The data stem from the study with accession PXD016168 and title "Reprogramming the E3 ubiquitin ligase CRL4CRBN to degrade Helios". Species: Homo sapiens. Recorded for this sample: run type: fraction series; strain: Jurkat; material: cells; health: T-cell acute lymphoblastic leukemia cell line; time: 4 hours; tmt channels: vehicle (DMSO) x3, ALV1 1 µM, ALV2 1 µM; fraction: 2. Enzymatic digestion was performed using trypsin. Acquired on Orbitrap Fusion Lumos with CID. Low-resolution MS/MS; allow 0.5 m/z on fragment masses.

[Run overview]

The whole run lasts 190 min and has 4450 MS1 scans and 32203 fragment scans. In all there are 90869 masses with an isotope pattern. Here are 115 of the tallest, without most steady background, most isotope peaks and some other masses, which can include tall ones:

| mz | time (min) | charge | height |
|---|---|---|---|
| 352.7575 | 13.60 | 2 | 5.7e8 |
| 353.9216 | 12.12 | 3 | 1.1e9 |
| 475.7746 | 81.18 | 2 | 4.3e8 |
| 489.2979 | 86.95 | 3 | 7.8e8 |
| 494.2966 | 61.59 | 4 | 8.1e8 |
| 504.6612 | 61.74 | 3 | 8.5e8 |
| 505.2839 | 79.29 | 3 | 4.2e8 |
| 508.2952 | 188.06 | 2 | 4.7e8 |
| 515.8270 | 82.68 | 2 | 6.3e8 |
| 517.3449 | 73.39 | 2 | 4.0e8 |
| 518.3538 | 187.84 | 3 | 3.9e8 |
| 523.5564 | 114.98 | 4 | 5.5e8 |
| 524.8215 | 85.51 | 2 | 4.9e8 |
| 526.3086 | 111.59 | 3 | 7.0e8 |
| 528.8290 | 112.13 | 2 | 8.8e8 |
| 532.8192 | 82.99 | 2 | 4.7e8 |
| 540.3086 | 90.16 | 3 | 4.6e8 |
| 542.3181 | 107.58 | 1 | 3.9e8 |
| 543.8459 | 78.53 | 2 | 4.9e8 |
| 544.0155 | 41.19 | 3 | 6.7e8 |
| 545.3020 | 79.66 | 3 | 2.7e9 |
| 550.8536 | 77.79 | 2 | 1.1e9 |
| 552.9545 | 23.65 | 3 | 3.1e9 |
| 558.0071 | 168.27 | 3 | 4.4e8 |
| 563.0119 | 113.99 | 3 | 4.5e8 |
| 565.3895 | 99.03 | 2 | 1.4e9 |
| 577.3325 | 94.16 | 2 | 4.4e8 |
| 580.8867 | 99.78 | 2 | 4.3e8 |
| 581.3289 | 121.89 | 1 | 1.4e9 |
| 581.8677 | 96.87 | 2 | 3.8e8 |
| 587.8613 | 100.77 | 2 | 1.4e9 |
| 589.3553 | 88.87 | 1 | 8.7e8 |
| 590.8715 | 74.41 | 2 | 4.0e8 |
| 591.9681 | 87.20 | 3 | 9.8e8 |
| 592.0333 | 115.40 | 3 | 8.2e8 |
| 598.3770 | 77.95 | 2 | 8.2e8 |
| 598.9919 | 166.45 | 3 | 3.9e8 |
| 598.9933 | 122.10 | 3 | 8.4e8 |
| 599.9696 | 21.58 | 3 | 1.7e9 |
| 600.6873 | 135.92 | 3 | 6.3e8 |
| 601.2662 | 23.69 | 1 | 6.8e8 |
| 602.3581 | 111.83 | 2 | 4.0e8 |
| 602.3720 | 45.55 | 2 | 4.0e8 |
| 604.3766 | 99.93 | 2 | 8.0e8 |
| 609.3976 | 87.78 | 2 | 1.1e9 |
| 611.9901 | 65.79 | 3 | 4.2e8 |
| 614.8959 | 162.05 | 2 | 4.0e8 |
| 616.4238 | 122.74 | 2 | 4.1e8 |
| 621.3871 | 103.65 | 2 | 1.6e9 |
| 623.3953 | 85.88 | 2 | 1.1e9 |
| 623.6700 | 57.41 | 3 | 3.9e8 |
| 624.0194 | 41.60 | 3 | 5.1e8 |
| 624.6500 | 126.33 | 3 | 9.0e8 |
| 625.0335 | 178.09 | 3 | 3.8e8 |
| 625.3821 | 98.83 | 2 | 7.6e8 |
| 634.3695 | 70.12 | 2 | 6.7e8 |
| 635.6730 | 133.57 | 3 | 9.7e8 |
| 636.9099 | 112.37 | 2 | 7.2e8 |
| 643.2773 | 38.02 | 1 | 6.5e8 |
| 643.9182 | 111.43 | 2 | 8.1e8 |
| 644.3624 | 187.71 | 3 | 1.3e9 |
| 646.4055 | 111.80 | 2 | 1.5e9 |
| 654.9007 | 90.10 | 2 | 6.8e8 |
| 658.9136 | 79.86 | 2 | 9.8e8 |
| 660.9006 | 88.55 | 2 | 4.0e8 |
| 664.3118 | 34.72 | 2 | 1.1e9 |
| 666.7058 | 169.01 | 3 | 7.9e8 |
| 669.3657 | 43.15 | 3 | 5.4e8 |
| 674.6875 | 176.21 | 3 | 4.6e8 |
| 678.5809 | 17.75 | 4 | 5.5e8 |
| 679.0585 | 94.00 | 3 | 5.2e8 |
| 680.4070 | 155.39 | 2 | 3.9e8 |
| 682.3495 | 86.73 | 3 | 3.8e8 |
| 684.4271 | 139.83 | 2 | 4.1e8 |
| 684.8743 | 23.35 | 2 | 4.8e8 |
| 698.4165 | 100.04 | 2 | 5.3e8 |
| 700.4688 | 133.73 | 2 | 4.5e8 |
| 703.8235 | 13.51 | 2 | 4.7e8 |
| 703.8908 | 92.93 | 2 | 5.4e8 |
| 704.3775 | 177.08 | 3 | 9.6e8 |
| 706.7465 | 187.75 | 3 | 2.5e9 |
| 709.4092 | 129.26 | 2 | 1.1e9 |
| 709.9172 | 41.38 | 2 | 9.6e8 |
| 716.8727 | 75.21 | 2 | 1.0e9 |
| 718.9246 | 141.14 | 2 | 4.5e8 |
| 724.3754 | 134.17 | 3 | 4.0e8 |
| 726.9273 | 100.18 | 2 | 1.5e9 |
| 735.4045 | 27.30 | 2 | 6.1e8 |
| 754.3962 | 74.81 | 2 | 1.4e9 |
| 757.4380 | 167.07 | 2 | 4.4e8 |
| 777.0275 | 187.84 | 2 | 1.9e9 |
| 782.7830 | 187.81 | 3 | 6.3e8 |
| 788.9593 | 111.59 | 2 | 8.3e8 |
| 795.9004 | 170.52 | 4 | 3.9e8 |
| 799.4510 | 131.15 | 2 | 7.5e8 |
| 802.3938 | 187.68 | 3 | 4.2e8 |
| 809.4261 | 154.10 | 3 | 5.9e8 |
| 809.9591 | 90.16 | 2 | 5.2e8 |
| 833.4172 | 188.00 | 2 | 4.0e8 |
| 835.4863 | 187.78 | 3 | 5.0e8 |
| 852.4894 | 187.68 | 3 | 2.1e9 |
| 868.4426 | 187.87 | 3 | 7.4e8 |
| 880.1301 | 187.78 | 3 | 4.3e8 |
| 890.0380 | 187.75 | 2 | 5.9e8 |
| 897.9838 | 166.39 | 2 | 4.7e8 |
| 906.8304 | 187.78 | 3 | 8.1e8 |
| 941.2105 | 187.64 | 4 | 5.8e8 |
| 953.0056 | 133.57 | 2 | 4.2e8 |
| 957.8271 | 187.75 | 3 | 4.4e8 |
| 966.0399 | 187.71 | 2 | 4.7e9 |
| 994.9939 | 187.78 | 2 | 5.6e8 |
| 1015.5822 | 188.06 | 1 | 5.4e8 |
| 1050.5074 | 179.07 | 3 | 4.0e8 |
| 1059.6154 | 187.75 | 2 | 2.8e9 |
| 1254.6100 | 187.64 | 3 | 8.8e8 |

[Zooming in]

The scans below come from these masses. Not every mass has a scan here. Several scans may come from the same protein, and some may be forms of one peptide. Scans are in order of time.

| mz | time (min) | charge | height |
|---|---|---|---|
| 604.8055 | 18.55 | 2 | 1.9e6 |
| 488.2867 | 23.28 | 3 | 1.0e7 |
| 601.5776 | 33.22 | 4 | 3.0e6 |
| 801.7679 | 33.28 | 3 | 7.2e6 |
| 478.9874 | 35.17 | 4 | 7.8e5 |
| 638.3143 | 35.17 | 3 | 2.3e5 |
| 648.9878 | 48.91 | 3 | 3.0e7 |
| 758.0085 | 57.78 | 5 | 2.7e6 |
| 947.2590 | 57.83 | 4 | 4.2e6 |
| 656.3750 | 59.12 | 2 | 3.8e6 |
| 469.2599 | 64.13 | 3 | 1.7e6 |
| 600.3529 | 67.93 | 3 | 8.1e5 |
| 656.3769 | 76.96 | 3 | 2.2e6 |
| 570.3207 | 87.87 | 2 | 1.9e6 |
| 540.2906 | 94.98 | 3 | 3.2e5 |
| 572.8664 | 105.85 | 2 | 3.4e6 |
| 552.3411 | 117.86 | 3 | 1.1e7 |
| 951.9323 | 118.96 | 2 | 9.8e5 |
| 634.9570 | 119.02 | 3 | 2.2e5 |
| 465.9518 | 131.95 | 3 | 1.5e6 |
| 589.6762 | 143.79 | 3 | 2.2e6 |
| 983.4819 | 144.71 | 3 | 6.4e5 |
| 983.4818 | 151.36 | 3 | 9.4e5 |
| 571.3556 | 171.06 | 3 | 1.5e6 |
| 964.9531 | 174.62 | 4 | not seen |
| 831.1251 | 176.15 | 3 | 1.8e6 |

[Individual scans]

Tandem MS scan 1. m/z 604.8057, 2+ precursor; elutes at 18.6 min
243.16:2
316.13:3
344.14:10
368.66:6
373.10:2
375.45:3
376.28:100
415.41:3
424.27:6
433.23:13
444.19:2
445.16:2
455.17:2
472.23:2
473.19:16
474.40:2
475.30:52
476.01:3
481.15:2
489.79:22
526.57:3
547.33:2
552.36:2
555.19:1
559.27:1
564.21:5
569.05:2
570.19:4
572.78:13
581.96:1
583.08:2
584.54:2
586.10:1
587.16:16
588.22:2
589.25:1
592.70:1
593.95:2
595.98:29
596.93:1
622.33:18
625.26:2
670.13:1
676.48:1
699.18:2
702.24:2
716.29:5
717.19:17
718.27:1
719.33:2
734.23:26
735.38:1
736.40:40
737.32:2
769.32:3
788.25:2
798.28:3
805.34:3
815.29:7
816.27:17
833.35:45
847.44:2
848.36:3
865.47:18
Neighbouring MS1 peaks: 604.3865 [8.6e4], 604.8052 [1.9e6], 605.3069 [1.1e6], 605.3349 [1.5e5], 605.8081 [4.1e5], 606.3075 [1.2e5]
What each peak is: 376.28 [y(1)] | 475.30 [y(2)] | 622.33 [y(3)] | 736.40 [y(4)] | 368.66 [y(4)²⁺] | 865.47 [y(5)] | 433.23 [y(5)²⁺] | 489.79 [y(6)²⁺] | 344.14 [b(3)] | 473.19 [b(4)] | 587.16 [b(5)] | 734.23 [b(6)] | 833.35 [b(7)] | 848.36 [y(5)-NH3] | 570.19 [b(5)-NH3] | 716.29 [b(6)-H2O] | 717.19 [b(6)-NH3] | 815.29 [b(7)-H2O] | 816.27 [b(7)-NH3] | 316.13 [a(3)] | 445.16 [a(4)] | 805.34 [a(7)] | 595.98 [p-H2O²⁺] | 588.22 [b(5) isotope] | 718.27 [b(6)-NH3 isotope] | 735.38 [b(6) isotope] | 737.32 [y(4) isotope]
Proposed sequence: DDIENM(+15.99)VK(+229.16)
Probability correct: 99%
Other candidates: n/a

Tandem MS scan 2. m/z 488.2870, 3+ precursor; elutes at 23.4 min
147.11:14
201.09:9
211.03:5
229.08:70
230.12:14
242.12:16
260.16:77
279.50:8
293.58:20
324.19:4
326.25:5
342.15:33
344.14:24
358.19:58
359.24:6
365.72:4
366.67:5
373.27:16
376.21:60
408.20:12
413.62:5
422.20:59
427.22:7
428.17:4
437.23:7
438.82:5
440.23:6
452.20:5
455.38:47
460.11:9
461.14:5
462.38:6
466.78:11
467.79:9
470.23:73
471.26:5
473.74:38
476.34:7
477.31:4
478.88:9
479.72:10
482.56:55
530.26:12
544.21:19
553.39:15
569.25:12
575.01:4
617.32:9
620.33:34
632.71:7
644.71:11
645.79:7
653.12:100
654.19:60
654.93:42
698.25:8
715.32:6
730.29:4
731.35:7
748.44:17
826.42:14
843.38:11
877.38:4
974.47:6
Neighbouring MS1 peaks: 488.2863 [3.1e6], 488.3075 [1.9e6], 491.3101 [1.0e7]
What each peak is: 376.21 [y(1)] | 620.33 [y(3)] | 748.44 [y(4)] | 877.38 [y(5)] | 229.08 [b(2)²⁺] | 293.58 [b(3)²⁺] | 715.32 [b(4)] | 843.38 [b(5)] | 422.20 [b(5)²⁺] | 974.47 [b(6)] | 544.21 [b(7)²⁺] | 731.35 [y(4)-NH3] | 530.26 [y(7)-H2O²⁺] | 440.23 [b(2)-NH3] | 569.25 [b(3)-NH3] | 826.42 [b(5)-NH3] | 478.88 [b(6)-H2O²⁺] | 482.56 [p-H2O³⁺]
Proposed sequence: (+229.16)-RAEEQMLK(+229.16)
Probability correct: 99%
Other candidates: n/a

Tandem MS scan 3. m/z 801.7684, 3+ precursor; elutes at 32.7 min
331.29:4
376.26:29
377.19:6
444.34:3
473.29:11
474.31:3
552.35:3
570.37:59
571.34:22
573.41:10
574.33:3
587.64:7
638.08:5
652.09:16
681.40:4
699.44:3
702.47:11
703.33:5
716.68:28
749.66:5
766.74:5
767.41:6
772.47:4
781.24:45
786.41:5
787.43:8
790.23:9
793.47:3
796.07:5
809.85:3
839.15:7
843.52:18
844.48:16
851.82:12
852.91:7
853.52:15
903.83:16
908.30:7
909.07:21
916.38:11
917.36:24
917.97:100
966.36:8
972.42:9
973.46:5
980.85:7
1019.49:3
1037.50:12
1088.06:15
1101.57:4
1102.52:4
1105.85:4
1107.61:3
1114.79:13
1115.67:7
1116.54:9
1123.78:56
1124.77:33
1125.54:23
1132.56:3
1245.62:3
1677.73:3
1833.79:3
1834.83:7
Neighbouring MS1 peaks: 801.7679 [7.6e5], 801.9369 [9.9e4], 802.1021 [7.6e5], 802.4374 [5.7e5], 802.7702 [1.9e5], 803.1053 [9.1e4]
What each peak is: 376.26 [y(1)] | 473.29 [y(2)] | 570.37 [y(3)] | 699.44 [y(4)] | 786.41 [y(5)] | 843.52 [y(6)] | 972.42 [y(7)] | 1101.57 [y(8)] | 851.82 [y(11)²⁺] | 916.38 [y(12)²⁺] | 1037.50 [y(14)²⁺] | 331.29 [b(1)] | 444.34 [b(2)] | 573.41 [b(3)] | 702.47 [b(4)] | 652.09 [b(7)²⁺] | 716.68 [b(8)²⁺] | 781.24 [b(9)²⁺] | 1833.79 [b(12)] | 917.36 [b(12)²⁺] | 966.36 [b(13)²⁺] | 552.35 [y(3)-H2O] | 681.40 [y(4)-H2O] | 796.07 [p-H2O³⁺] | 377.19 [y(1) isotope] | 474.31 [y(2) isotope] | 571.34 [y(3) isotope] | 574.33 [b(3) isotope] | 703.33 [b(4) isotope] | 973.46 [y(7) isotope]
Proposed sequence: (+229.16)-TLEENK(+229.16)EEEGSEPPK(+229.16)
Probability correct: 99%
Other candidates: n/a

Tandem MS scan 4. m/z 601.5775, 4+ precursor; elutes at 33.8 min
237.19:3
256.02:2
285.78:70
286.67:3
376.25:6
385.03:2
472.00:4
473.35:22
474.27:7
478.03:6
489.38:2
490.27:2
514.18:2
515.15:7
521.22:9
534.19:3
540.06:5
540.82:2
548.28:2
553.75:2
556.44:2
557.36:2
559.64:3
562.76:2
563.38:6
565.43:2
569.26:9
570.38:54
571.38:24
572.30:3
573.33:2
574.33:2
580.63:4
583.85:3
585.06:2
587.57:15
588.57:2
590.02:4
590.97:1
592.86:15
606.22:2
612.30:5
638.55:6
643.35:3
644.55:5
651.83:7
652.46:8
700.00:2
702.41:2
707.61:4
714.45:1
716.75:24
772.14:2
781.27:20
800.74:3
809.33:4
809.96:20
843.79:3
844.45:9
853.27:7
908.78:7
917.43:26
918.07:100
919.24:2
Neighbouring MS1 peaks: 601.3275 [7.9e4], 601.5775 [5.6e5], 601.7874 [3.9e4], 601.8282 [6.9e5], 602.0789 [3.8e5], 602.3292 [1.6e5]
The same neutral mass as scan 3, in a different charge state. Shared peaks include scan 3's b(4), b(7)²⁺, b(8)²⁺, b(9)²⁺, b(12)²⁺, y(1), y(2) and y(3).
What each peak is: 376.25 [y(1)] | 473.35 [y(2)] | 570.38 [y(3)] | 285.78 [y(3)²⁺] | 702.41 [b(4)] | 587.57 [b(6)²⁺] | 651.83 [b(7)²⁺] | 716.75 [b(8)²⁺] | 781.27 [b(9)²⁺] | 917.43 [b(12)²⁺] | 474.27 [y(2) isotope] | 571.38 [y(3) isotope]
Proposed sequence: (+229.16)-TLEENK(+229.16)EEEGSEPPK(+229.16)
Probability correct: 99%
Other candidates: n/a

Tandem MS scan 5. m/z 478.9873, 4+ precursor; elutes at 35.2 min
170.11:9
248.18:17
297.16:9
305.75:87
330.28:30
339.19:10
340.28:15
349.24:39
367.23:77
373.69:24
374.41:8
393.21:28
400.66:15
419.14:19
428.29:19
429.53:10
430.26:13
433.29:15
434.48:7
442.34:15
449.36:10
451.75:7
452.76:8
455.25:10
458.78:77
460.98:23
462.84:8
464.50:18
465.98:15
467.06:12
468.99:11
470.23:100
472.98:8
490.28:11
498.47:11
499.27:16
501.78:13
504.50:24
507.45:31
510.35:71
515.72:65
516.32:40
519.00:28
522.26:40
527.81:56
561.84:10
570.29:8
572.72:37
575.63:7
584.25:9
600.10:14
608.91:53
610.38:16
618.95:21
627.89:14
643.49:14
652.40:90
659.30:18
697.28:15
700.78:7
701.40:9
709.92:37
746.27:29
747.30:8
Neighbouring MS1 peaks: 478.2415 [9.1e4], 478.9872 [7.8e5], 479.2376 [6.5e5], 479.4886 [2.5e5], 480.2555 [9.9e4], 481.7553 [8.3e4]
What each peak is: 393.21 [y(3)] | 522.26 [y(4)] | 659.30 [y(5)] | 330.28 [y(5)²⁺] | 746.27 [y(6)] | 430.26 [y(7)²⁺] | 458.78 [y(8)²⁺] | 515.72 [y(9)²⁺] | 608.91 [y(10)²⁺] | 652.40 [y(11)²⁺] | 709.92 [y(12)²⁺] | 367.23 [b(1)] | 248.18 [b(2)²⁺] | 610.38 [b(3)] | 305.75 [b(3)²⁺] | 697.28 [b(4)] | 349.24 [b(4)²⁺] | 442.34 [b(5)²⁺] | 499.27 [b(6)²⁺] | 527.81 [b(7)²⁺] | 584.25 [b(8)²⁺] | 627.89 [b(9)²⁺] | 700.78 [y(12)-H2O²⁺] | 339.19 [a(1)] | 747.30 [y(6) isotope]
Proposed sequence: (+229.16)-HQDSWNGLSHEAFR
Probability correct: 99%
Other candidates: n/a

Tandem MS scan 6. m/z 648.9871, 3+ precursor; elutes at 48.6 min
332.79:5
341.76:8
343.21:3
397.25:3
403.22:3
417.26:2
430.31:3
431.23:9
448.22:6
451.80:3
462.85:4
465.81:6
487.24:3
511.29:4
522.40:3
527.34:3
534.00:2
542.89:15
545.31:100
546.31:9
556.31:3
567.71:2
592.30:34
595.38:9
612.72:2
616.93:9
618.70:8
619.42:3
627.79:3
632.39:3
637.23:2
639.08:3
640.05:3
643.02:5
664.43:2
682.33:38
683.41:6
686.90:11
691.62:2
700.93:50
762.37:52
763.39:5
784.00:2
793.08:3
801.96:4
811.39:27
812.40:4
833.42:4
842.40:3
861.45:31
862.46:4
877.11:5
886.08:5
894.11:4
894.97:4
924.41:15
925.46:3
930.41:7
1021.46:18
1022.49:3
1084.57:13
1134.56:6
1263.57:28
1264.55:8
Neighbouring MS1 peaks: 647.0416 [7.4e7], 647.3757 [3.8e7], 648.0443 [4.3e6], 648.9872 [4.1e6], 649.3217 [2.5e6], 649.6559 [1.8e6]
What each peak is: 448.22 [y(4)] | 545.31 [y(5)] | 682.33 [y(6)] | 341.76 [y(6)²⁺] | 811.39 [y(7)] | 924.41 [y(8)] | 462.85 [y(8)²⁺] | 1084.57 [y(9)] | 542.89 [y(9)²⁺] | 592.30 [y(10)²⁺] | 801.96 [y(14)²⁺] | 430.31 [b(2)] | 487.24 [b(3)] | 762.37 [b(5)] | 861.45 [b(6)] | 1021.46 [b(7)] | 511.29 [b(7)²⁺] | 1134.56 [b(8)] | 1263.57 [b(9)] | 632.39 [b(9)²⁺] | 700.93 [b(10)²⁺] | 842.40 [b(13)²⁺] | 886.08 [b(14)²⁺] | 527.34 [y(5)-H2O] | 431.23 [y(4)-NH3 or b(6)²⁺] | 546.31 [y(5) isotope] | 683.41 [y(6) isotope] | 763.39 [b(5) isotope] | 812.40 [y(7) isotope] | 862.46 [b(6) isotope] | 925.46 [y(8) isotope] | 1022.49 [b(7) isotope] | 1264.55 [b(9) isotope]
Proposed sequence: (+229.16)-LSGC(+57.02)DVC(+57.02)LEHPSVSR
Probability correct: 99%
Other candidates: n/a

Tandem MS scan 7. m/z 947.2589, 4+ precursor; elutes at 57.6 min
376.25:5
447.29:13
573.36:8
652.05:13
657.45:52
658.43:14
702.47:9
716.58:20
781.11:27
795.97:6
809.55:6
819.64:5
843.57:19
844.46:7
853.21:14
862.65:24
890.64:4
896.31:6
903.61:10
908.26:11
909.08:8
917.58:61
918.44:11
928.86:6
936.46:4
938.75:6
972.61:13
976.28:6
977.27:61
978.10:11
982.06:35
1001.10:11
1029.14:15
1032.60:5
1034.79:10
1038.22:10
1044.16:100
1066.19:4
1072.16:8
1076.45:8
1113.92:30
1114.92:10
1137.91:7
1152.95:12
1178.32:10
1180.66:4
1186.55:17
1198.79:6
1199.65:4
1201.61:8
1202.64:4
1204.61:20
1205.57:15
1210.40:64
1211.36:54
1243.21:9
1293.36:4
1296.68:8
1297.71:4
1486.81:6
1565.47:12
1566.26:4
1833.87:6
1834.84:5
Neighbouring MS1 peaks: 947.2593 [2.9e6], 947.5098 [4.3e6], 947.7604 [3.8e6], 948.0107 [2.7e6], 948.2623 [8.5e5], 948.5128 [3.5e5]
Compared with scan 3, the neutral mass is about 1382.72 Da heavier. Shared peaks include that scan's b(3), b(4), b(8)²⁺, b(9)²⁺, b(12), b(12)²⁺ and y(1).
What each peak is: 376.25 [y(1)] | 447.29 [y(2)] | 657.45 [y(4)] | 843.57 [y(6)] | 972.61 [y(7)] | 1201.61 [y(9)] | 928.86 [y(13)²⁺] | 977.27 [y(14)²⁺] | 1113.92 [y(17)²⁺] | 1178.32 [y(18)²⁺] | 1029.14 [y(22)³⁺] | 1072.16 [y(23)³⁺] | 1152.95 [y(25)³⁺] | 573.36 [b(3)] | 702.47 [b(4)] | 716.58 [b(8)²⁺] | 781.11 [b(9)²⁺] | 809.55 [b(10)²⁺] | 853.21 [b(11)²⁺] | 1833.87 [b(12)] | 917.58 [b(12)²⁺] | 795.97 [b(15)³⁺] | 819.64 [b(16)³⁺] | 1293.36 [b(17)²⁺] | 862.65 [b(17)³⁺] | 896.31 [b(18)³⁺] | 982.06 [b(20)³⁺] | 1001.10 [b(21)³⁺] | 1565.47 [b(22)²⁺] | 1044.16 [b(22)³⁺] | 1032.60 [y(15)-H2O²⁺] | 652.05 [b(7)²⁺ or y(14)³⁺] | 658.43 [y(4) isotope] | 844.46 [y(6) isotope] | 1202.64 [y(9) isotope] | 1834.84 [b(12) isotope]
Proposed sequence: (+229.16)-TLEENK(+229.16)EEEGSEPPK(+229.16)AETQEGEPIAK(+229.16)
Probability correct: 99%
Other candidates: n/a

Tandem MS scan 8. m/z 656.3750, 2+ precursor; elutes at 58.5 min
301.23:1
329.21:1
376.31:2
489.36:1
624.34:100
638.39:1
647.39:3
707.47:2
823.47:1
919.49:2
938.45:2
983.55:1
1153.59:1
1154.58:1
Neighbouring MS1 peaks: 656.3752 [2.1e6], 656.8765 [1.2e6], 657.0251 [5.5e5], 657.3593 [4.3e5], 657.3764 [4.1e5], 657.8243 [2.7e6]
What each peak is: 376.31 [y(1)] | 489.36 [y(2)] | 823.47 [b(5)] | 301.23 [a(1)] | 647.39 [p-H2O²⁺]
Proposed sequence: (+229.16)-VM(+15.99)ESMLK(+229.16)
Probability correct: 85%
Other candidates: n/a

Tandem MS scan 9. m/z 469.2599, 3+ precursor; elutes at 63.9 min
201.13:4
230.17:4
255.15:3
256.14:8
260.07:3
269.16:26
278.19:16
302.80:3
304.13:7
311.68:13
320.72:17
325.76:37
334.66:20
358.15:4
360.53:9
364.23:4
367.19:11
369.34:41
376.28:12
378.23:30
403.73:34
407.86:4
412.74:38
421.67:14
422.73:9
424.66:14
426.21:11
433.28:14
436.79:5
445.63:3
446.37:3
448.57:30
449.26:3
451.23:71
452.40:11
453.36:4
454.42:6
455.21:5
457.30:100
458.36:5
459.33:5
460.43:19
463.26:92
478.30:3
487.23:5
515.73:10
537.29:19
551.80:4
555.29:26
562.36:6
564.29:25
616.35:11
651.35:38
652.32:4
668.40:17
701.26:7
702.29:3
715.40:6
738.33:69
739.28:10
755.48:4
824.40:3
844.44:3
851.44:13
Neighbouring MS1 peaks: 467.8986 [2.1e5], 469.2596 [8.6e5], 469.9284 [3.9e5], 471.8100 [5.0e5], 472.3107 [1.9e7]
What each peak is: 304.13 [y(2)] | 451.23 [y(3)] | 564.29 [y(4)] | 651.35 [y(5)] | 738.33 [y(6)] | 851.44 [y(7)] | 426.21 [y(7)²⁺] | 367.19 [b(1)] | 555.29 [b(3)] | 278.19 [b(3)²⁺] | 668.40 [b(4)] | 334.66 [b(4)²⁺] | 755.48 [b(5)] | 378.23 [b(5)²⁺] | 421.67 [b(6)²⁺] | 478.30 [b(7)²⁺] | 551.80 [b(8)²⁺] | 616.35 [b(9)²⁺] | 433.28 [y(3)-H2O] | 537.29 [b(3)-H2O] | 824.40 [b(6)-H2O] | 412.74 [b(6)-H2O²⁺] | 369.34 [b(5)-H2O²⁺ or y(6)²⁺] | 463.26 [p-H2O³⁺] | 452.40 [y(3) isotope] | 652.32 [y(5) isotope] | 739.28 [y(6) isotope]
Proposed sequence: (+229.16)-HTSISSLFER
Probability correct: 99%
Other candidates: n/a

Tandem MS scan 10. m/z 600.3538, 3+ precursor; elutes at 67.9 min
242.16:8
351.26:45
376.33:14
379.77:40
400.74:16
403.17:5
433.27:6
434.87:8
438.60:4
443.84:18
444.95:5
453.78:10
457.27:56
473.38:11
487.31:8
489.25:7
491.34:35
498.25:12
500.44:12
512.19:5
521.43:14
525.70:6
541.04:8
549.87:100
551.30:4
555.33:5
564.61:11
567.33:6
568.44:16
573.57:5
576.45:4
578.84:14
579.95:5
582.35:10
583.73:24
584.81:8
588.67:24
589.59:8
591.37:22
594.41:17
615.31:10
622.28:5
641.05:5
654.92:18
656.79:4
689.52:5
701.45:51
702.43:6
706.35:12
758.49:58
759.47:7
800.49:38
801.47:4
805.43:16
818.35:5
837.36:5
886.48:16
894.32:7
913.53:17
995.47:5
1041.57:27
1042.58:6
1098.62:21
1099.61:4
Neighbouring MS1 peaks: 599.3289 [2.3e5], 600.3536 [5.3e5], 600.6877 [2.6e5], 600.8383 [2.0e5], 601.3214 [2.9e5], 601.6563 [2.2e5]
What each peak is: 376.33 [y(1)] | 491.34 [y(2)] | 701.45 [y(4)] | 351.26 [y(4)²⁺] | 758.49 [y(5)] | 379.77 [y(5)²⁺] | 886.48 [y(6)] | 443.84 [y(6)²⁺] | 500.44 [y(7)²⁺] | 564.61 [y(8)²⁺] | 656.79 [y(10)²⁺] | 706.35 [y(11)²⁺] | 487.31 [b(3)] | 615.31 [b(4)] | 800.49 [b(6)] | 400.74 [b(6)²⁺] | 913.53 [b(7)] | 457.27 [b(7)²⁺] | 1041.57 [b(8)] | 521.43 [b(8)²⁺] | 1098.62 [b(9)] | 549.87 [b(9)²⁺] | 654.92 [b(11)²⁺] | 473.38 [y(2)-H2O] | 434.87 [y(6)-H2O²⁺] | 555.33 [y(8)-H2O²⁺] | 541.04 [b(9)-H2O²⁺] | 594.41 [p-H2O³⁺] | 702.43 [y(4) isotope] | 759.47 [y(5) isotope] | 801.47 [b(6) isotope] | 1042.58 [b(8) isotope] | 1099.61 [b(9) isotope]
Proposed sequence: (+229.16)-GTVQGQLQGPIS(+27.99)K(+229.16)
Probability correct: 90%
Other candidates: n/a

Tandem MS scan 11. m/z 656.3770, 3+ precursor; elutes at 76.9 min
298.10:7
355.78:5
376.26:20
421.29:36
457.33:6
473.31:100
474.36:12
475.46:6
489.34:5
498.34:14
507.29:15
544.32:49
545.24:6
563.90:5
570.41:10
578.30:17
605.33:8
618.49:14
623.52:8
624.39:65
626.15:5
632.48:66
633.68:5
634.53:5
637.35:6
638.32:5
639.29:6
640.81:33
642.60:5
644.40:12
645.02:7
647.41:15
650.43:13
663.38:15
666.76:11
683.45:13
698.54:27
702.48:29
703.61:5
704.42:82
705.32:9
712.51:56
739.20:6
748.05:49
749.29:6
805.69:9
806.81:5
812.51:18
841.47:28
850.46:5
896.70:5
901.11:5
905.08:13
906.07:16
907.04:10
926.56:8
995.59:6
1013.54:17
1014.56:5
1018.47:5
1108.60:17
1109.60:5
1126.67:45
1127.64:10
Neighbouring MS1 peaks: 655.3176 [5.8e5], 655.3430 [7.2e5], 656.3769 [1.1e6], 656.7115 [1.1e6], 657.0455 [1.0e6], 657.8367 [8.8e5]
What each peak is: 376.26 [y(1)] | 473.31 [y(2)] | 544.32 [y(3)] | 704.42 [y(4)] | 841.47 [y(5)] | 421.29 [y(5)²⁺] | 578.30 [y(8)²⁺] | 805.69 [y(12)²⁺] | 457.33 [b(2)] | 570.41 [b(3)] | 683.45 [b(4)] | 812.51 [b(5)] | 926.56 [b(6)] | 1013.54 [b(7)] | 507.29 [b(7)²⁺] | 1126.67 [b(8)] | 563.90 [b(8)²⁺] | 632.48 [b(9)²⁺] | 712.51 [b(10)²⁺] | 748.05 [b(11)²⁺] | 995.59 [b(7)-H2O] | 1108.60 [b(8)-H2O] | 498.34 [b(7)-H2O²⁺ or y(11)-H2O³⁺] | 650.43 [p-H2O³⁺] | 474.36 [y(2) isotope] | 545.24 [y(3) isotope] | 705.32 [y(4) isotope] | 1014.56 [b(7) isotope] | 1127.64 [b(8) isotope]
Proposed sequence: (+229.16)-QVLLENSLHC(+57.02)APK(+229.16)
Probability correct: 99%
Other candidates: n/a

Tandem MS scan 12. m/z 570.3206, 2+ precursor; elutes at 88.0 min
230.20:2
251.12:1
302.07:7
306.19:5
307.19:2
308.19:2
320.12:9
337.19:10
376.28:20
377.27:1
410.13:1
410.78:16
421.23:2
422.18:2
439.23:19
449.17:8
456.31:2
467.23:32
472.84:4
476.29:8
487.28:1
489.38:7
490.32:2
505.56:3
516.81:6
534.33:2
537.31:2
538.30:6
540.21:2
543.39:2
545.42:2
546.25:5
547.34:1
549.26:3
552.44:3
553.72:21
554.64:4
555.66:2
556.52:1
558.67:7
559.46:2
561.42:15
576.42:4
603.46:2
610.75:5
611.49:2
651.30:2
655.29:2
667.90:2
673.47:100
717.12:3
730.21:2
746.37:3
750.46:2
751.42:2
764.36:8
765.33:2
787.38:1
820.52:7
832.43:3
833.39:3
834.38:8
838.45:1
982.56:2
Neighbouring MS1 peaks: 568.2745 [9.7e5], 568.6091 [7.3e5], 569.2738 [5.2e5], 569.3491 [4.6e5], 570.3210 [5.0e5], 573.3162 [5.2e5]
What each peak is: 376.28 [y(1)] | 489.38 [y(2)] | 576.42 [y(3)] | 673.47 [y(4)] | 337.19 [y(4)²⁺] | 820.52 [y(5)] | 410.78 [y(5)²⁺] | 476.29 [y(6)²⁺] | 320.12 [b(3)] | 467.23 [b(4)] | 651.30 [b(6)] | 764.36 [b(7)] | 302.07 [b(3)-H2O] | 449.17 [b(4)-H2O] | 546.25 [b(5)-H2O] | 746.37 [b(7)-H2O] | 439.23 [a(4)] | 561.42 [p-H2O²⁺] | 377.27 [y(1) isotope] | 490.32 [y(2) isotope] | 547.34 [b(5)-H2O isotope] | 765.33 [b(7) isotope]
Proposed sequence: TSMFPSLK(+229.16)
Probability correct: 99%
Other candidates: n/a

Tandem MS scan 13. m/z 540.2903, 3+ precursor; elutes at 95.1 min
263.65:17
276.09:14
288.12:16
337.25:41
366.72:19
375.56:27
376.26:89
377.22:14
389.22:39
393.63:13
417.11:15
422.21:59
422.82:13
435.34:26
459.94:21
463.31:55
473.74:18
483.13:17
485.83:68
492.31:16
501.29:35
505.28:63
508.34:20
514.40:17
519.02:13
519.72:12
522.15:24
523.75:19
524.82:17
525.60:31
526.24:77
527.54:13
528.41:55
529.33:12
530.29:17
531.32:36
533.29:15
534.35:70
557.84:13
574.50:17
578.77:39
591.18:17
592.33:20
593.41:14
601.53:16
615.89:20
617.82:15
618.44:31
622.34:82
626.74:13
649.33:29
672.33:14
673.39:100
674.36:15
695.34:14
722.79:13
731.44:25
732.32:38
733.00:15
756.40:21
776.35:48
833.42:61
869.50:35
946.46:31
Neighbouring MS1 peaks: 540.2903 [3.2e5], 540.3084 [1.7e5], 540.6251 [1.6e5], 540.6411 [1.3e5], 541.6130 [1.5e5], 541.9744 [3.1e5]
What each peak is: 276.09 [y(2)] | 389.22 [y(3)] | 526.24 [y(4)] | 263.65 [y(4)²⁺] | 673.39 [y(5)] | 337.25 [y(5)²⁺] | 393.63 [y(6)²⁺] | 422.21 [y(7)²⁺] | 501.29 [b(3)] | 776.35 [b(5)] | 833.42 [b(6)] | 417.11 [b(6)²⁺] | 946.46 [b(7)] | 473.74 [b(7)²⁺] | 615.89 [b(9)²⁺] | 672.33 [b(10)²⁺] | 722.79 [b(11)²⁺] | 534.35 [p-H2O³⁺] | 674.36 [y(5) isotope]
Proposed sequence: (+229.16)-ISAC(+57.02)DGIFHLTR
Probability correct: 99%
Other candidates: n/a

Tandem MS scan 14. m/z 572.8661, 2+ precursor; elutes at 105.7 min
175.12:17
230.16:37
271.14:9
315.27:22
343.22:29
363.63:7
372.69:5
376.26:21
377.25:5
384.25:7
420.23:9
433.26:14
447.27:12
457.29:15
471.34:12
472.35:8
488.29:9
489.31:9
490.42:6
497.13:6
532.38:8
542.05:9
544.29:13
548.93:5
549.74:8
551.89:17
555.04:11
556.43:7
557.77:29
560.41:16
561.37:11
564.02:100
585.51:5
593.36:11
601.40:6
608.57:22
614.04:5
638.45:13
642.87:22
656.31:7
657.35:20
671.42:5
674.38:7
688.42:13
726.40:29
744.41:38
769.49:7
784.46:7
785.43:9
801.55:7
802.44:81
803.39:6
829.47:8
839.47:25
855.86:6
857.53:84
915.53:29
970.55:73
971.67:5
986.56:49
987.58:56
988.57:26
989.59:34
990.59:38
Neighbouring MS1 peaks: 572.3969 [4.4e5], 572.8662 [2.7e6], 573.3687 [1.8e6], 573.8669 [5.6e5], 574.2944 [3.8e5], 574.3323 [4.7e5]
What each peak is: 175.12 [y(1)] | 488.29 [y(4)] | 601.40 [y(5)] | 688.42 [y(6)] | 802.44 [y(7)] | 343.22 [b(1)] | 457.29 [b(2)] | 544.29 [b(3)] | 657.35 [b(4)] | 744.41 [b(5)] | 857.53 [b(6)] | 970.55 [b(7)] | 271.14 [y(2)-NH3] | 384.25 [y(3)-NH3] | 671.42 [y(6)-NH3] | 784.46 [y(7)-H2O] | 785.43 [y(7)-NH3] | 726.40 [b(5)-H2O] | 839.47 [b(6)-H2O] | 315.27 [a(1)] | 829.47 [a(6)] | 564.02 [p-H2O²⁺] | 803.39 [y(7) isotope] | 971.67 [b(7) isotope]
Proposed sequence: (+229.16)-INSLSLIR
Probability correct: 99%
Other candidates: n/a

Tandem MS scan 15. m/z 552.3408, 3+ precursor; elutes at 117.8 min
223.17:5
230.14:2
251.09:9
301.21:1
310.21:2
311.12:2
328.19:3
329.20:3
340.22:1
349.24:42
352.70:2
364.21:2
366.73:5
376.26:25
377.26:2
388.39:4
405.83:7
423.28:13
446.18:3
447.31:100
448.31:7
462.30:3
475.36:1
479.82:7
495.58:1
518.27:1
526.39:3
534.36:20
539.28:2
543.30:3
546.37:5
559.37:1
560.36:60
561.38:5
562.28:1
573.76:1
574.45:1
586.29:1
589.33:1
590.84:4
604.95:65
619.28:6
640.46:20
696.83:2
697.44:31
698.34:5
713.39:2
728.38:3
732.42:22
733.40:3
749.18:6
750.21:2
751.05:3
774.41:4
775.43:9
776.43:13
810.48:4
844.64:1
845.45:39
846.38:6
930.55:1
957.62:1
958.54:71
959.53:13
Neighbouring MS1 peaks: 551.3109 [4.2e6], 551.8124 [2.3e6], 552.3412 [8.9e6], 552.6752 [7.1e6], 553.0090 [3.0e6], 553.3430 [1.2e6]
What each peak is: 376.26 [y(1)] | 447.31 [y(2)] | 560.36 [y(3)] | 697.44 [y(4)] | 349.24 [y(4)²⁺] | 810.48 [y(5)] | 405.83 [y(5)²⁺] | 462.30 [y(6)²⁺] | 619.28 [b(4)] | 732.42 [b(5)] | 366.73 [b(5)²⁺] | 845.45 [b(6)] | 423.28 [b(6)²⁺] | 958.54 [b(7)] | 479.82 [b(7)²⁺] | 604.95 [b(9)²⁺] | 640.46 [b(10)²⁺] | 543.30 [y(3)-NH3] | 534.36 [a(3)] | 377.26 [y(1) isotope] | 448.31 [y(2) isotope] | 561.38 [y(3) isotope] | 698.34 [y(4) isotope] | 733.40 [b(5) isotope] | 846.38 [b(6) isotope] | 959.53 [b(7) isotope]
Proposed sequence: (+229.16)-C(+57.02)ATGILIHLAK(+229.16)
Probability correct: 99%
Other candidates: n/a

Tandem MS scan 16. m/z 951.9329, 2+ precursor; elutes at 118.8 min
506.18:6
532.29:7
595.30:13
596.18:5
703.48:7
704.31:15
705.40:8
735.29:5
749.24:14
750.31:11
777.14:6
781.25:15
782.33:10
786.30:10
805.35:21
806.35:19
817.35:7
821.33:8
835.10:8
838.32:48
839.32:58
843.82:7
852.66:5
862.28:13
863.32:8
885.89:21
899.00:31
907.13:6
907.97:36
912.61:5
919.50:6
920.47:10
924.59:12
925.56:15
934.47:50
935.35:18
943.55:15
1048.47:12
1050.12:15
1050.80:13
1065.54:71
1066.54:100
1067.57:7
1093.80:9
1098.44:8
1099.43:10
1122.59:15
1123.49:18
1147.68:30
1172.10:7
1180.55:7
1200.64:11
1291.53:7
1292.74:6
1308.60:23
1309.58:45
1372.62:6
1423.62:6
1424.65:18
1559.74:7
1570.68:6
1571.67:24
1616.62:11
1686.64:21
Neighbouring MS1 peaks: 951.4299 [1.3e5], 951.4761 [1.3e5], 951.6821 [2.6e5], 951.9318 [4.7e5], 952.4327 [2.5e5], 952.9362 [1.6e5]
What each peak is: 595.30 [y(5)] | 781.25 [y(7)] | 838.32 [y(8)] | 1098.44 [y(10)] | 532.29 [b(3)] | 704.31 [b(5)] | 805.35 [b(6)] | 1065.54 [b(8)] | 1122.59 [b(9)] | 1308.60 [b(11)] | 1423.62 [b(12)] | 1570.68 [b(13)] | 821.33 [y(8)-NH3] | 934.47 [b(7)-H2O] | 1048.47 [b(8)-NH3] | 1291.53 [b(11)-NH3] | 596.18 [y(5) isotope] | 705.40 [b(5) isotope]
Proposed sequence: (+229.16)-STNGDTFLGGEDFDQA
Probability correct: 99%
Other candidates: n/a

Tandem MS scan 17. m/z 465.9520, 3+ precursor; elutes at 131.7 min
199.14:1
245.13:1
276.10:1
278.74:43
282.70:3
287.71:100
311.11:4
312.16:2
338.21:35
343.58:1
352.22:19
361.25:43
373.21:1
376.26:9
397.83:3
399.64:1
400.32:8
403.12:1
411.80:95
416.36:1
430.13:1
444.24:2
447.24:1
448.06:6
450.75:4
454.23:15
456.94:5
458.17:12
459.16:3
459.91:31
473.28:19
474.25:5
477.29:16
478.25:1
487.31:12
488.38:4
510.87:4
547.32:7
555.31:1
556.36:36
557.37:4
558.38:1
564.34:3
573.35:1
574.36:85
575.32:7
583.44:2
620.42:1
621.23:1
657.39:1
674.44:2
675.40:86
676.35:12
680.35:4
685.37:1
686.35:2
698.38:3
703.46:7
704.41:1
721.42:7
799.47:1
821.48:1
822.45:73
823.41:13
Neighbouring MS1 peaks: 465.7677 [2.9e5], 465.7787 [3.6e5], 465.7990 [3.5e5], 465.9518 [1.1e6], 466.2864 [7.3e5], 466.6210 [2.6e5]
What each peak is: 376.26 [y(1)] | 477.29 [y(2)] | 574.36 [y(3)] | 287.71 [y(3)²⁺] | 721.42 [y(4)] | 361.25 [y(4)²⁺] | 400.32 [b(2)] | 547.32 [b(3)] | 675.40 [b(4)] | 338.21 [b(4)²⁺] | 822.45 [b(5)] | 411.80 [b(5)²⁺] | 510.87 [b(7)²⁺] | 556.36 [y(3)-H2O] | 703.46 [y(4)-H2O] | 352.22 [y(4)-H2O²⁺] | 459.91 [p-H2O³⁺] | 478.25 [y(2) isotope] | 575.32 [y(3) isotope] | 676.35 [b(4) isotope] | 704.41 [y(4)-H2O isotope] | 823.41 [b(5) isotope]
Proposed sequence: (+229.16)-VAFQFPTK(+229.16)
Probability correct: 99%
Other candidates: n/a

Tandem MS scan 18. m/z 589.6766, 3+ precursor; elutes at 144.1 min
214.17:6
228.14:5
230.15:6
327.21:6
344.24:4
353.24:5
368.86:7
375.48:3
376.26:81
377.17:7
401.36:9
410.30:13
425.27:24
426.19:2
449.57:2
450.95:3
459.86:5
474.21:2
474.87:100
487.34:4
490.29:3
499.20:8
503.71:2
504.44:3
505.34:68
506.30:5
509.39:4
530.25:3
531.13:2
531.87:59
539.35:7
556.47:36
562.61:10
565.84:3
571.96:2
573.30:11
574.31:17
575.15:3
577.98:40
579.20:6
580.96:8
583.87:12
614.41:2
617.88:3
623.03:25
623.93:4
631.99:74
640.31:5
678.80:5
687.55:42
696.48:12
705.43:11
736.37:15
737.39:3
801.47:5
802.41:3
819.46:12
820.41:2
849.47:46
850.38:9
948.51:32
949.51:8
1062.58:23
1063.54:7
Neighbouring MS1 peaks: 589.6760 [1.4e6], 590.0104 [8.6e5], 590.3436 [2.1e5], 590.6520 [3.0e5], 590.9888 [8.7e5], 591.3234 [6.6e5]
What each peak is: 376.26 [y(1)] | 505.34 [y(2)] | 705.43 [y(4)] | 353.24 [y(4)²⁺] | 819.46 [y(5)] | 410.30 [y(5)²⁺] | 459.86 [y(6)²⁺] | 327.21 [b(1)] | 474.21 [b(2)] | 573.30 [b(3)] | 736.37 [b(4)] | 849.47 [b(5)] | 425.27 [b(5)²⁺] | 948.51 [b(6)] | 474.87 [b(6)²⁺] | 1062.58 [b(7)] | 531.87 [b(7)²⁺] | 631.99 [b(9)²⁺] | 696.48 [b(10)²⁺] | 487.34 [y(2)-H2O] | 574.31 [y(3)-H2O] | 801.47 [y(5)-H2O] | 401.36 [y(5)-H2O²⁺] | 623.03 [b(9)-H2O²⁺] | 687.55 [b(10)-H2O²⁺] | 583.87 [p-H2O³⁺] | 377.17 [y(1) isotope] | 506.30 [y(2) isotope] | 575.15 [y(3)-H2O isotope] | 737.39 [b(4) isotope] | 820.41 [y(5) isotope] | 850.38 [b(5) isotope] | 949.51 [b(6) isotope] | 1063.54 [b(7) isotope]
Proposed sequence: (+229.16)-PM(+15.99)VYLVNLSEK(+229.16)
Probability correct: 99%
Other candidates: n/a

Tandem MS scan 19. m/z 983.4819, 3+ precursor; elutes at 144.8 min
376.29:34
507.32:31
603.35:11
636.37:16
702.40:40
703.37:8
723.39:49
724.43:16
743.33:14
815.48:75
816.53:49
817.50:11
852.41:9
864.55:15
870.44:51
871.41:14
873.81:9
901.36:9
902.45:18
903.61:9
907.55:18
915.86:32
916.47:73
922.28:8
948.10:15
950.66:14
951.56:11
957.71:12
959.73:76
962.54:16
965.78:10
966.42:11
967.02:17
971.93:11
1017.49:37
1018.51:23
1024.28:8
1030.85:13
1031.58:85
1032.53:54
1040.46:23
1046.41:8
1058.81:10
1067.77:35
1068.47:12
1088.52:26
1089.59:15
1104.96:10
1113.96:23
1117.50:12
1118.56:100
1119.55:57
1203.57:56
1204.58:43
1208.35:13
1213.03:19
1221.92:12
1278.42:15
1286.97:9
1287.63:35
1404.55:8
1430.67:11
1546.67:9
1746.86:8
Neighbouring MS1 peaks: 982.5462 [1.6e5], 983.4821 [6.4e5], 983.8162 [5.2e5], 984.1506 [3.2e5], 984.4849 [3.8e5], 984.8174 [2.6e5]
What each peak is: 376.29 [y(1)] | 507.32 [y(2)] | 636.37 [y(3)] | 723.39 [y(4)] | 870.44 [y(5)] | 1017.49 [y(6)] | 1088.52 [y(7)] | 1203.57 [y(8)] | 915.86 [y(14)²⁺] | 959.73 [y(15)²⁺] | 1024.28 [y(16)²⁺] | 1067.77 [y(17)²⁺] | 603.35 [b(4)] | 702.40 [b(5)] | 815.48 [b(6)] | 902.45 [b(7)] | 1031.58 [b(8)] | 1118.56 [b(9)] | 1430.67 [b(12)] | 873.81 [b(15)²⁺] | 966.42 [b(17)²⁺] | 1040.46 [b(18)²⁺] | 1113.96 [b(19)²⁺] | 1221.92 [b(21)²⁺] | 1286.97 [b(22)²⁺] | 852.41 [y(5)-H2O] | 950.66 [y(15)-H2O²⁺] | 864.55 [b(15)-H2O²⁺] | 957.71 [b(17)-H2O²⁺] | 703.37 [b(5) isotope] | 724.43 [y(4) isotope] | 816.53 [b(6) isotope] | 871.41 [y(5) isotope] | 903.61 [b(7) isotope] | 1018.51 [y(6) isotope] | 1032.53 [b(8) isotope] | 1089.59 [y(7) isotope] | 1119.55 [b(9) isotope] | 1204.58 [y(8) isotope]
Proposed sequence: (+229.16)-ASSQVLSESPSQDSLDAFM(+15.99)SEMK(+229.16)
Probability correct: 99%
Other candidates: n/a

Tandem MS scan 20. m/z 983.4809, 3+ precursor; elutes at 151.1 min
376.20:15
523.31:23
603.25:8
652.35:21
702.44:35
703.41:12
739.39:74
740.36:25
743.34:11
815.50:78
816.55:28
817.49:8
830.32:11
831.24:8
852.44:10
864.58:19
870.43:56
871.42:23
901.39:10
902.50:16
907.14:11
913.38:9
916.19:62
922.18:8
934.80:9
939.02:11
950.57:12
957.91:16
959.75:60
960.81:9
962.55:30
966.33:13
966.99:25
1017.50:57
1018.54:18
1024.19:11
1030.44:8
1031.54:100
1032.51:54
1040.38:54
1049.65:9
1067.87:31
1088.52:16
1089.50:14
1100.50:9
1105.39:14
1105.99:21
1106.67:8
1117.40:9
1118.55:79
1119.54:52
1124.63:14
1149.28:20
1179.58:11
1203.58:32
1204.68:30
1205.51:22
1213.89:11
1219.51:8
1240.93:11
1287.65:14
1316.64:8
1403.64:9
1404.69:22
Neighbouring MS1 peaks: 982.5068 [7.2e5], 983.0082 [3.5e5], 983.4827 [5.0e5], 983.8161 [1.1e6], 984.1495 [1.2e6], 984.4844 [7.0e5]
Same precursor as scan 19, but 6 min later. A modification may sit on another residue here, which would move the fragments between the two sites. Recurring here: scan 19's y(5), y(6), y(7), y(8), y(14)²⁺, y(15)²⁺, y(16)²⁺ and y(17)²⁺.
What each peak is: 376.20 [y(1)] | 523.31 [y(2)] | 652.35 [y(3)] | 739.39 [y(4)] | 870.43 [y(5)] | 1017.50 [y(6)] | 1088.52 [y(7)] | 1203.58 [y(8)] | 1316.64 [y(9)] | 1403.64 [y(10)] | 916.19 [y(14)²⁺] | 959.75 [y(15)²⁺] | 1024.19 [y(16)²⁺] | 1067.87 [y(17)²⁺] | 603.25 [b(4)] | 702.44 [b(5)] | 815.50 [b(6)] | 902.50 [b(7)] | 1031.54 [b(8)] | 1118.55 [b(9)] | 966.33 [b(17)²⁺] | 1040.38 [b(18)²⁺] | 1105.99 [b(19)²⁺] | 1149.28 [b(20)²⁺] | 1213.89 [b(21)²⁺] | 852.44 [y(5)-H2O] | 950.57 [y(15)-H2O²⁺] | 1100.50 [b(9)-H2O] | 864.58 [b(15)-H2O²⁺] | 922.18 [b(16)-H2O²⁺] | 703.41 [b(5) isotope] | 740.36 [y(4) isotope] | 816.55 [b(6) isotope] | 871.42 [y(5) isotope] | 1018.54 [y(6) isotope] | 1032.51 [b(8) isotope] | 1119.54 [b(9) isotope] | 1204.68 [y(8) isotope]
Proposed sequence: (+229.16)-ASSQVLSESPSQDSLDAFMSEM(+15.99)K(+229.16)
Probability correct: 99%
Other candidates: n/a

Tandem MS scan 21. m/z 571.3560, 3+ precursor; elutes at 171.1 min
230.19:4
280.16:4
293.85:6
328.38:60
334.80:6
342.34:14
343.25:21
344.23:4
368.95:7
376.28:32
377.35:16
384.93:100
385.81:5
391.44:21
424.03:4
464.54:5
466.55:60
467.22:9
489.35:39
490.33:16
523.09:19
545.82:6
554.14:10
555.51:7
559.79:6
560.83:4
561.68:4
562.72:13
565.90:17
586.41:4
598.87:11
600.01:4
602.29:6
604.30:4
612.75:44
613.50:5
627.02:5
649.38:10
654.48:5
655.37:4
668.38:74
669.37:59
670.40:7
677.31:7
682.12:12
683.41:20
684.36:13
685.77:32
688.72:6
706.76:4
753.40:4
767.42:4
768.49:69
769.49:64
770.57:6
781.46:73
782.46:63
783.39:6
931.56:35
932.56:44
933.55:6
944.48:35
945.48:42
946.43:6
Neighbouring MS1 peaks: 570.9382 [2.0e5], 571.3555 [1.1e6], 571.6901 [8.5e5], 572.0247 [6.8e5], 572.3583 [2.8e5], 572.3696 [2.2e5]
What each peak is: 376.28 [y(1)] | 489.35 [y(2)] | 586.41 [y(3)] | 328.38 [y(4)²⁺] | 768.49 [y(5)] | 384.93 [y(5)²⁺] | 931.56 [y(6)] | 466.55 [y(6)²⁺] | 523.09 [y(7)²⁺] | 685.77 [y(11)²⁺] | 343.25 [b(1)] | 668.38 [b(5)] | 781.46 [b(6)] | 391.44 [b(6)²⁺] | 944.48 [b(7)] | 612.75 [b(10)²⁺] | 490.33 [y(2) isotope]
Proposed sequence: (+229.16)-IPGGNIYIS(-18.01)PLK(+229.16)
Probability correct: 90%
Other candidates: n/a

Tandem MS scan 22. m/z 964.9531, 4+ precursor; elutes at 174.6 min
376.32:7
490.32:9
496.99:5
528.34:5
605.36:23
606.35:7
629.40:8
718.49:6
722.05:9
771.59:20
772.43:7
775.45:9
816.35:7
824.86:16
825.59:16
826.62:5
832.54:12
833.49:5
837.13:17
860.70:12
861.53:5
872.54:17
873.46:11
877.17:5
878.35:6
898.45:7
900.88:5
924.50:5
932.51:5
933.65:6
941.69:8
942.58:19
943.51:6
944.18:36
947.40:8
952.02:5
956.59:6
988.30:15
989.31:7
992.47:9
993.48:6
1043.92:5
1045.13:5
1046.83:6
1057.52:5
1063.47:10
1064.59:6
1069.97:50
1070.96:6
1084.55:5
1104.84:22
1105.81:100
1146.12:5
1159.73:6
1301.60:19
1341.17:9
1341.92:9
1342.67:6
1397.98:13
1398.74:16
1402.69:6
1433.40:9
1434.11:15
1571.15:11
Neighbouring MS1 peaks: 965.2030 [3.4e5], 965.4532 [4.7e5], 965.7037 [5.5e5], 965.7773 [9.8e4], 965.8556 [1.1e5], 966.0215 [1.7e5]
What each peak is: 376.32 [y(1)] | 490.32 [y(2)] | 605.36 [y(3)] | 718.49 [y(4)] | 775.45 [y(5)] | 832.54 [y(6)] | 992.47 [y(7)] | 496.99 [y(7)²⁺] | 1063.47 [y(8)] | 824.86 [y(14)²⁺] | 860.70 [y(15)²⁺] | 1057.52 [y(18)²⁺] | 898.45 [b(6)] | 722.05 [b(10)²⁺] | 771.59 [b(11)²⁺] | 837.13 [b(12)²⁺] | 872.54 [b(13)²⁺] | 988.30 [b(15)²⁺] | 1069.97 [b(16)²⁺] | 1104.84 [b(17)²⁺] | 1341.17 [b(22)²⁺] | 1397.98 [b(23)²⁺] | 1433.40 [b(24)²⁺] | 1342.67 [y(23)-H2O²⁺] | 606.35 [y(3) isotope] | 833.49 [y(6) isotope] | 993.48 [y(7) isotope] | 1064.59 [y(8) isotope]
Proposed sequence: (+229.16)-EHAVTMPC(+57.02)TWVMAC(+57.02)AYAPSGC(+57.02)AIAC(+57.02)GGLDNK(+229.16)
Probability correct: 99%
Other candidates: n/a

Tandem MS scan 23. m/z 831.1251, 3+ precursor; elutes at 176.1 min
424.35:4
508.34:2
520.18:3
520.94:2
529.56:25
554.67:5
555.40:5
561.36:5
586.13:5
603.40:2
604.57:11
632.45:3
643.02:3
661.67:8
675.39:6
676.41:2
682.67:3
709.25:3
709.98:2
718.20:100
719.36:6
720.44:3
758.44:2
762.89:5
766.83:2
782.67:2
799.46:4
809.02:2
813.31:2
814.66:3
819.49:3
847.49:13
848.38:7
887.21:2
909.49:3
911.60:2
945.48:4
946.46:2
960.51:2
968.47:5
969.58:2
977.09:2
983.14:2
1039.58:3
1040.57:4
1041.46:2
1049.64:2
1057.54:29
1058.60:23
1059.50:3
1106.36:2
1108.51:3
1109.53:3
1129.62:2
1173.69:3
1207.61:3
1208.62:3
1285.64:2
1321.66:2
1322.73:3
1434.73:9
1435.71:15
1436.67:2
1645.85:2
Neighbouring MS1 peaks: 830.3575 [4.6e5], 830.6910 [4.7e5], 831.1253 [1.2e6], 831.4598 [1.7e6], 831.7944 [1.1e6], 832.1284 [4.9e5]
What each peak is: 847.49 [y(6)] | 424.35 [y(6)²⁺] | 960.51 [y(7)] | 1057.54 [y(8)] | 529.56 [y(8)²⁺] | 643.02 [y(10)²⁺] | 632.45 [b(4)] | 945.48 [b(7)] | 1108.51 [b(8)] | 1207.61 [b(9)] | 604.57 [b(9)²⁺] | 1321.66 [b(10)] | 1434.73 [b(11)] | 718.20 [b(11)²⁺] | 1039.58 [y(8)-H2O] | 1040.57 [y(8)-NH3] | 848.38 [y(6) isotope] | 946.46 [b(7) isotope] | 1041.46 [y(8)-NH3 isotope] | 1058.60 [y(8) isotope] | 1109.53 [b(8) isotope]
Proposed sequence: (+229.16)-AFLASPEYVNLPINGN(+0.98)GK(+229.16)Q
Probability correct: 65%
Other candidates: (+229.16)-AFLASPEYVNLPIN(+0.98)GNGK(+229.16)Q [25%]; (+229.16)-AFLASPEYVNLPINGNGK(+229.16)Q(+0.98) [5%]
Same sequence; the site is what is uncertain.

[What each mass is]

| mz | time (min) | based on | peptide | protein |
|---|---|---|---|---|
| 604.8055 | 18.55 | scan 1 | DDIENM(+15.99)VK(+229.16) | HSPA9 |
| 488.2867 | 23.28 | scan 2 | (+229.16)-RAEEQMLK(+229.16) | EIF3A |
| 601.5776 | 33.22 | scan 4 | (+229.16)-TLEENK(+229.16)EEEGSEPPK(+229.16) | PPIE |
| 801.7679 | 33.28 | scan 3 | (+229.16)-TLEENK(+229.16)EEEGSEPPK(+229.16) | PPIE |
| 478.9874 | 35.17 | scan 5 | (+229.16)-HQDSWNGLSHEAFR | HSPA9 |
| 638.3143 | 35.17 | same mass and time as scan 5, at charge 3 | (+229.16)-HQDSWNGLSHEAFR | HSPA9 |
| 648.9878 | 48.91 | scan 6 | (+229.16)-LSGC(+57.02)DVC(+57.02)LEHPSVSR | SLC4A1AP |
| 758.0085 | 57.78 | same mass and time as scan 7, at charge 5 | (+229.16)-TLEENK(+229.16)EEEGSEPPK(+229.16)AETQEGEPIAK(+229.16) | PPIE |
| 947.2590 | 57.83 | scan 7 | (+229.16)-TLEENK(+229.16)EEEGSEPPK(+229.16)AETQEGEPIAK(+229.16) | PPIE |
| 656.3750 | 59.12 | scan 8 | (+229.16)-VM(+15.99)ESMLK(+229.16) | RB1 |
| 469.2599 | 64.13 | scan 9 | (+229.16)-HTSISSLFER | TUBG1 |
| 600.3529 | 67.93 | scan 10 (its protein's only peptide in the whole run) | (+229.16)-GTVQGQLQGPIS(+27.99)K(+229.16) | ACYP1 (rests on one peptide) |
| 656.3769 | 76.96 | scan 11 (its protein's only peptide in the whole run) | (+229.16)-QVLLENSLHC(+57.02)APK(+229.16) | PLEKHG2 (rests on one peptide) |
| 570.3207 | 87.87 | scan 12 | TSMFPSLK(+229.16) | TBCE |
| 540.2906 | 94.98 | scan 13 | (+229.16)-ISAC(+57.02)DGIFHLTR | OLA1 |
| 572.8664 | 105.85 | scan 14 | (+229.16)-INSLSLIR | HYCC2 |
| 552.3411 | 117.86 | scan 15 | (+229.16)-C(+57.02)ATGILIHLAK(+229.16) | CDCA7L |
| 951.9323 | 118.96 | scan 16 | (+229.16)-STNGDTFLGGEDFDQA | HSPA9 |
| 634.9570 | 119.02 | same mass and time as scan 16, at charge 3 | (+229.16)-STNGDTFLGGEDFDQA | HSPA9 |
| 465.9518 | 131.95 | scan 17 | (+229.16)-VAFQFPTK(+229.16) | CDCA7L |
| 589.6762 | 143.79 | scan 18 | (+229.16)-PM(+15.99)VYLVNLSEK(+229.16) | OLA1 |
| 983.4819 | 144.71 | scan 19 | (+229.16)-ASSQVLSESPSQDSLDAFM(+15.99)SEMK(+229.16) | SLC4A1AP |
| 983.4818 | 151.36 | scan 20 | (+229.16)-ASSQVLSESPSQDSLDAFMSEM(+15.99)K(+229.16) | SLC4A1AP |
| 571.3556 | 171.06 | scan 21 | (+229.16)-IPGGNIYIS(-18.01)PLK(+229.16) | RB1 |
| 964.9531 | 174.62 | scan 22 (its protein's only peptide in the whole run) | (+229.16)-EHAVTMPC(+57.02)TWVMAC(+57.02)AYAPSGC(+57.02)AIAC(+57.02)GGLDNK(+229.16) | GNB5 (rests on one peptide) |
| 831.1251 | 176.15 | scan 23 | (+229.16)-AFLASPEYVNLPINGN(+0.98)GK(+229.16)Q (site uncertain) | GSTP1 |

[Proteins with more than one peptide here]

- Scans 1, 5 and 16: 3 peptides of Stress-70 protein, mitochondrial (HSPA9, P38646). These scans cover residues 26-39, 266-281 and 556-563 of its 679 residues.
- Scans 3, 4 and 7: 2 peptides of Peptidyl-prolyl cis-trans isomerase E (PPIE, Q9UNP9). These scans cover residues 109-134 of its 301 residues.
- Scans 6, 19 and 20: 2 peptides of Kanadaptin (SLC4A1AP, Q9BWU0). These scans cover residues 140-154 and 468-490 of its 742 residues.
- Scans 8 and 21: 2 peptides of Retinoblastoma-associated protein (RB1, P06400). These scans cover residues 456-462 and 799-810 of its 928 residues.
- Scans 13 and 18: 2 peptides of Obg-like ATPase 1 (OLA1, Q9NTK5). These scans cover residues 114-125 and 224-234 of its 396 residues.
- Scans 15 and 17: 2 peptides of Cell division cycle-associated 7-like protein (CDCA7L, Q96GN5). These scans cover residues 144-151 and 422-432 of its 454 residues.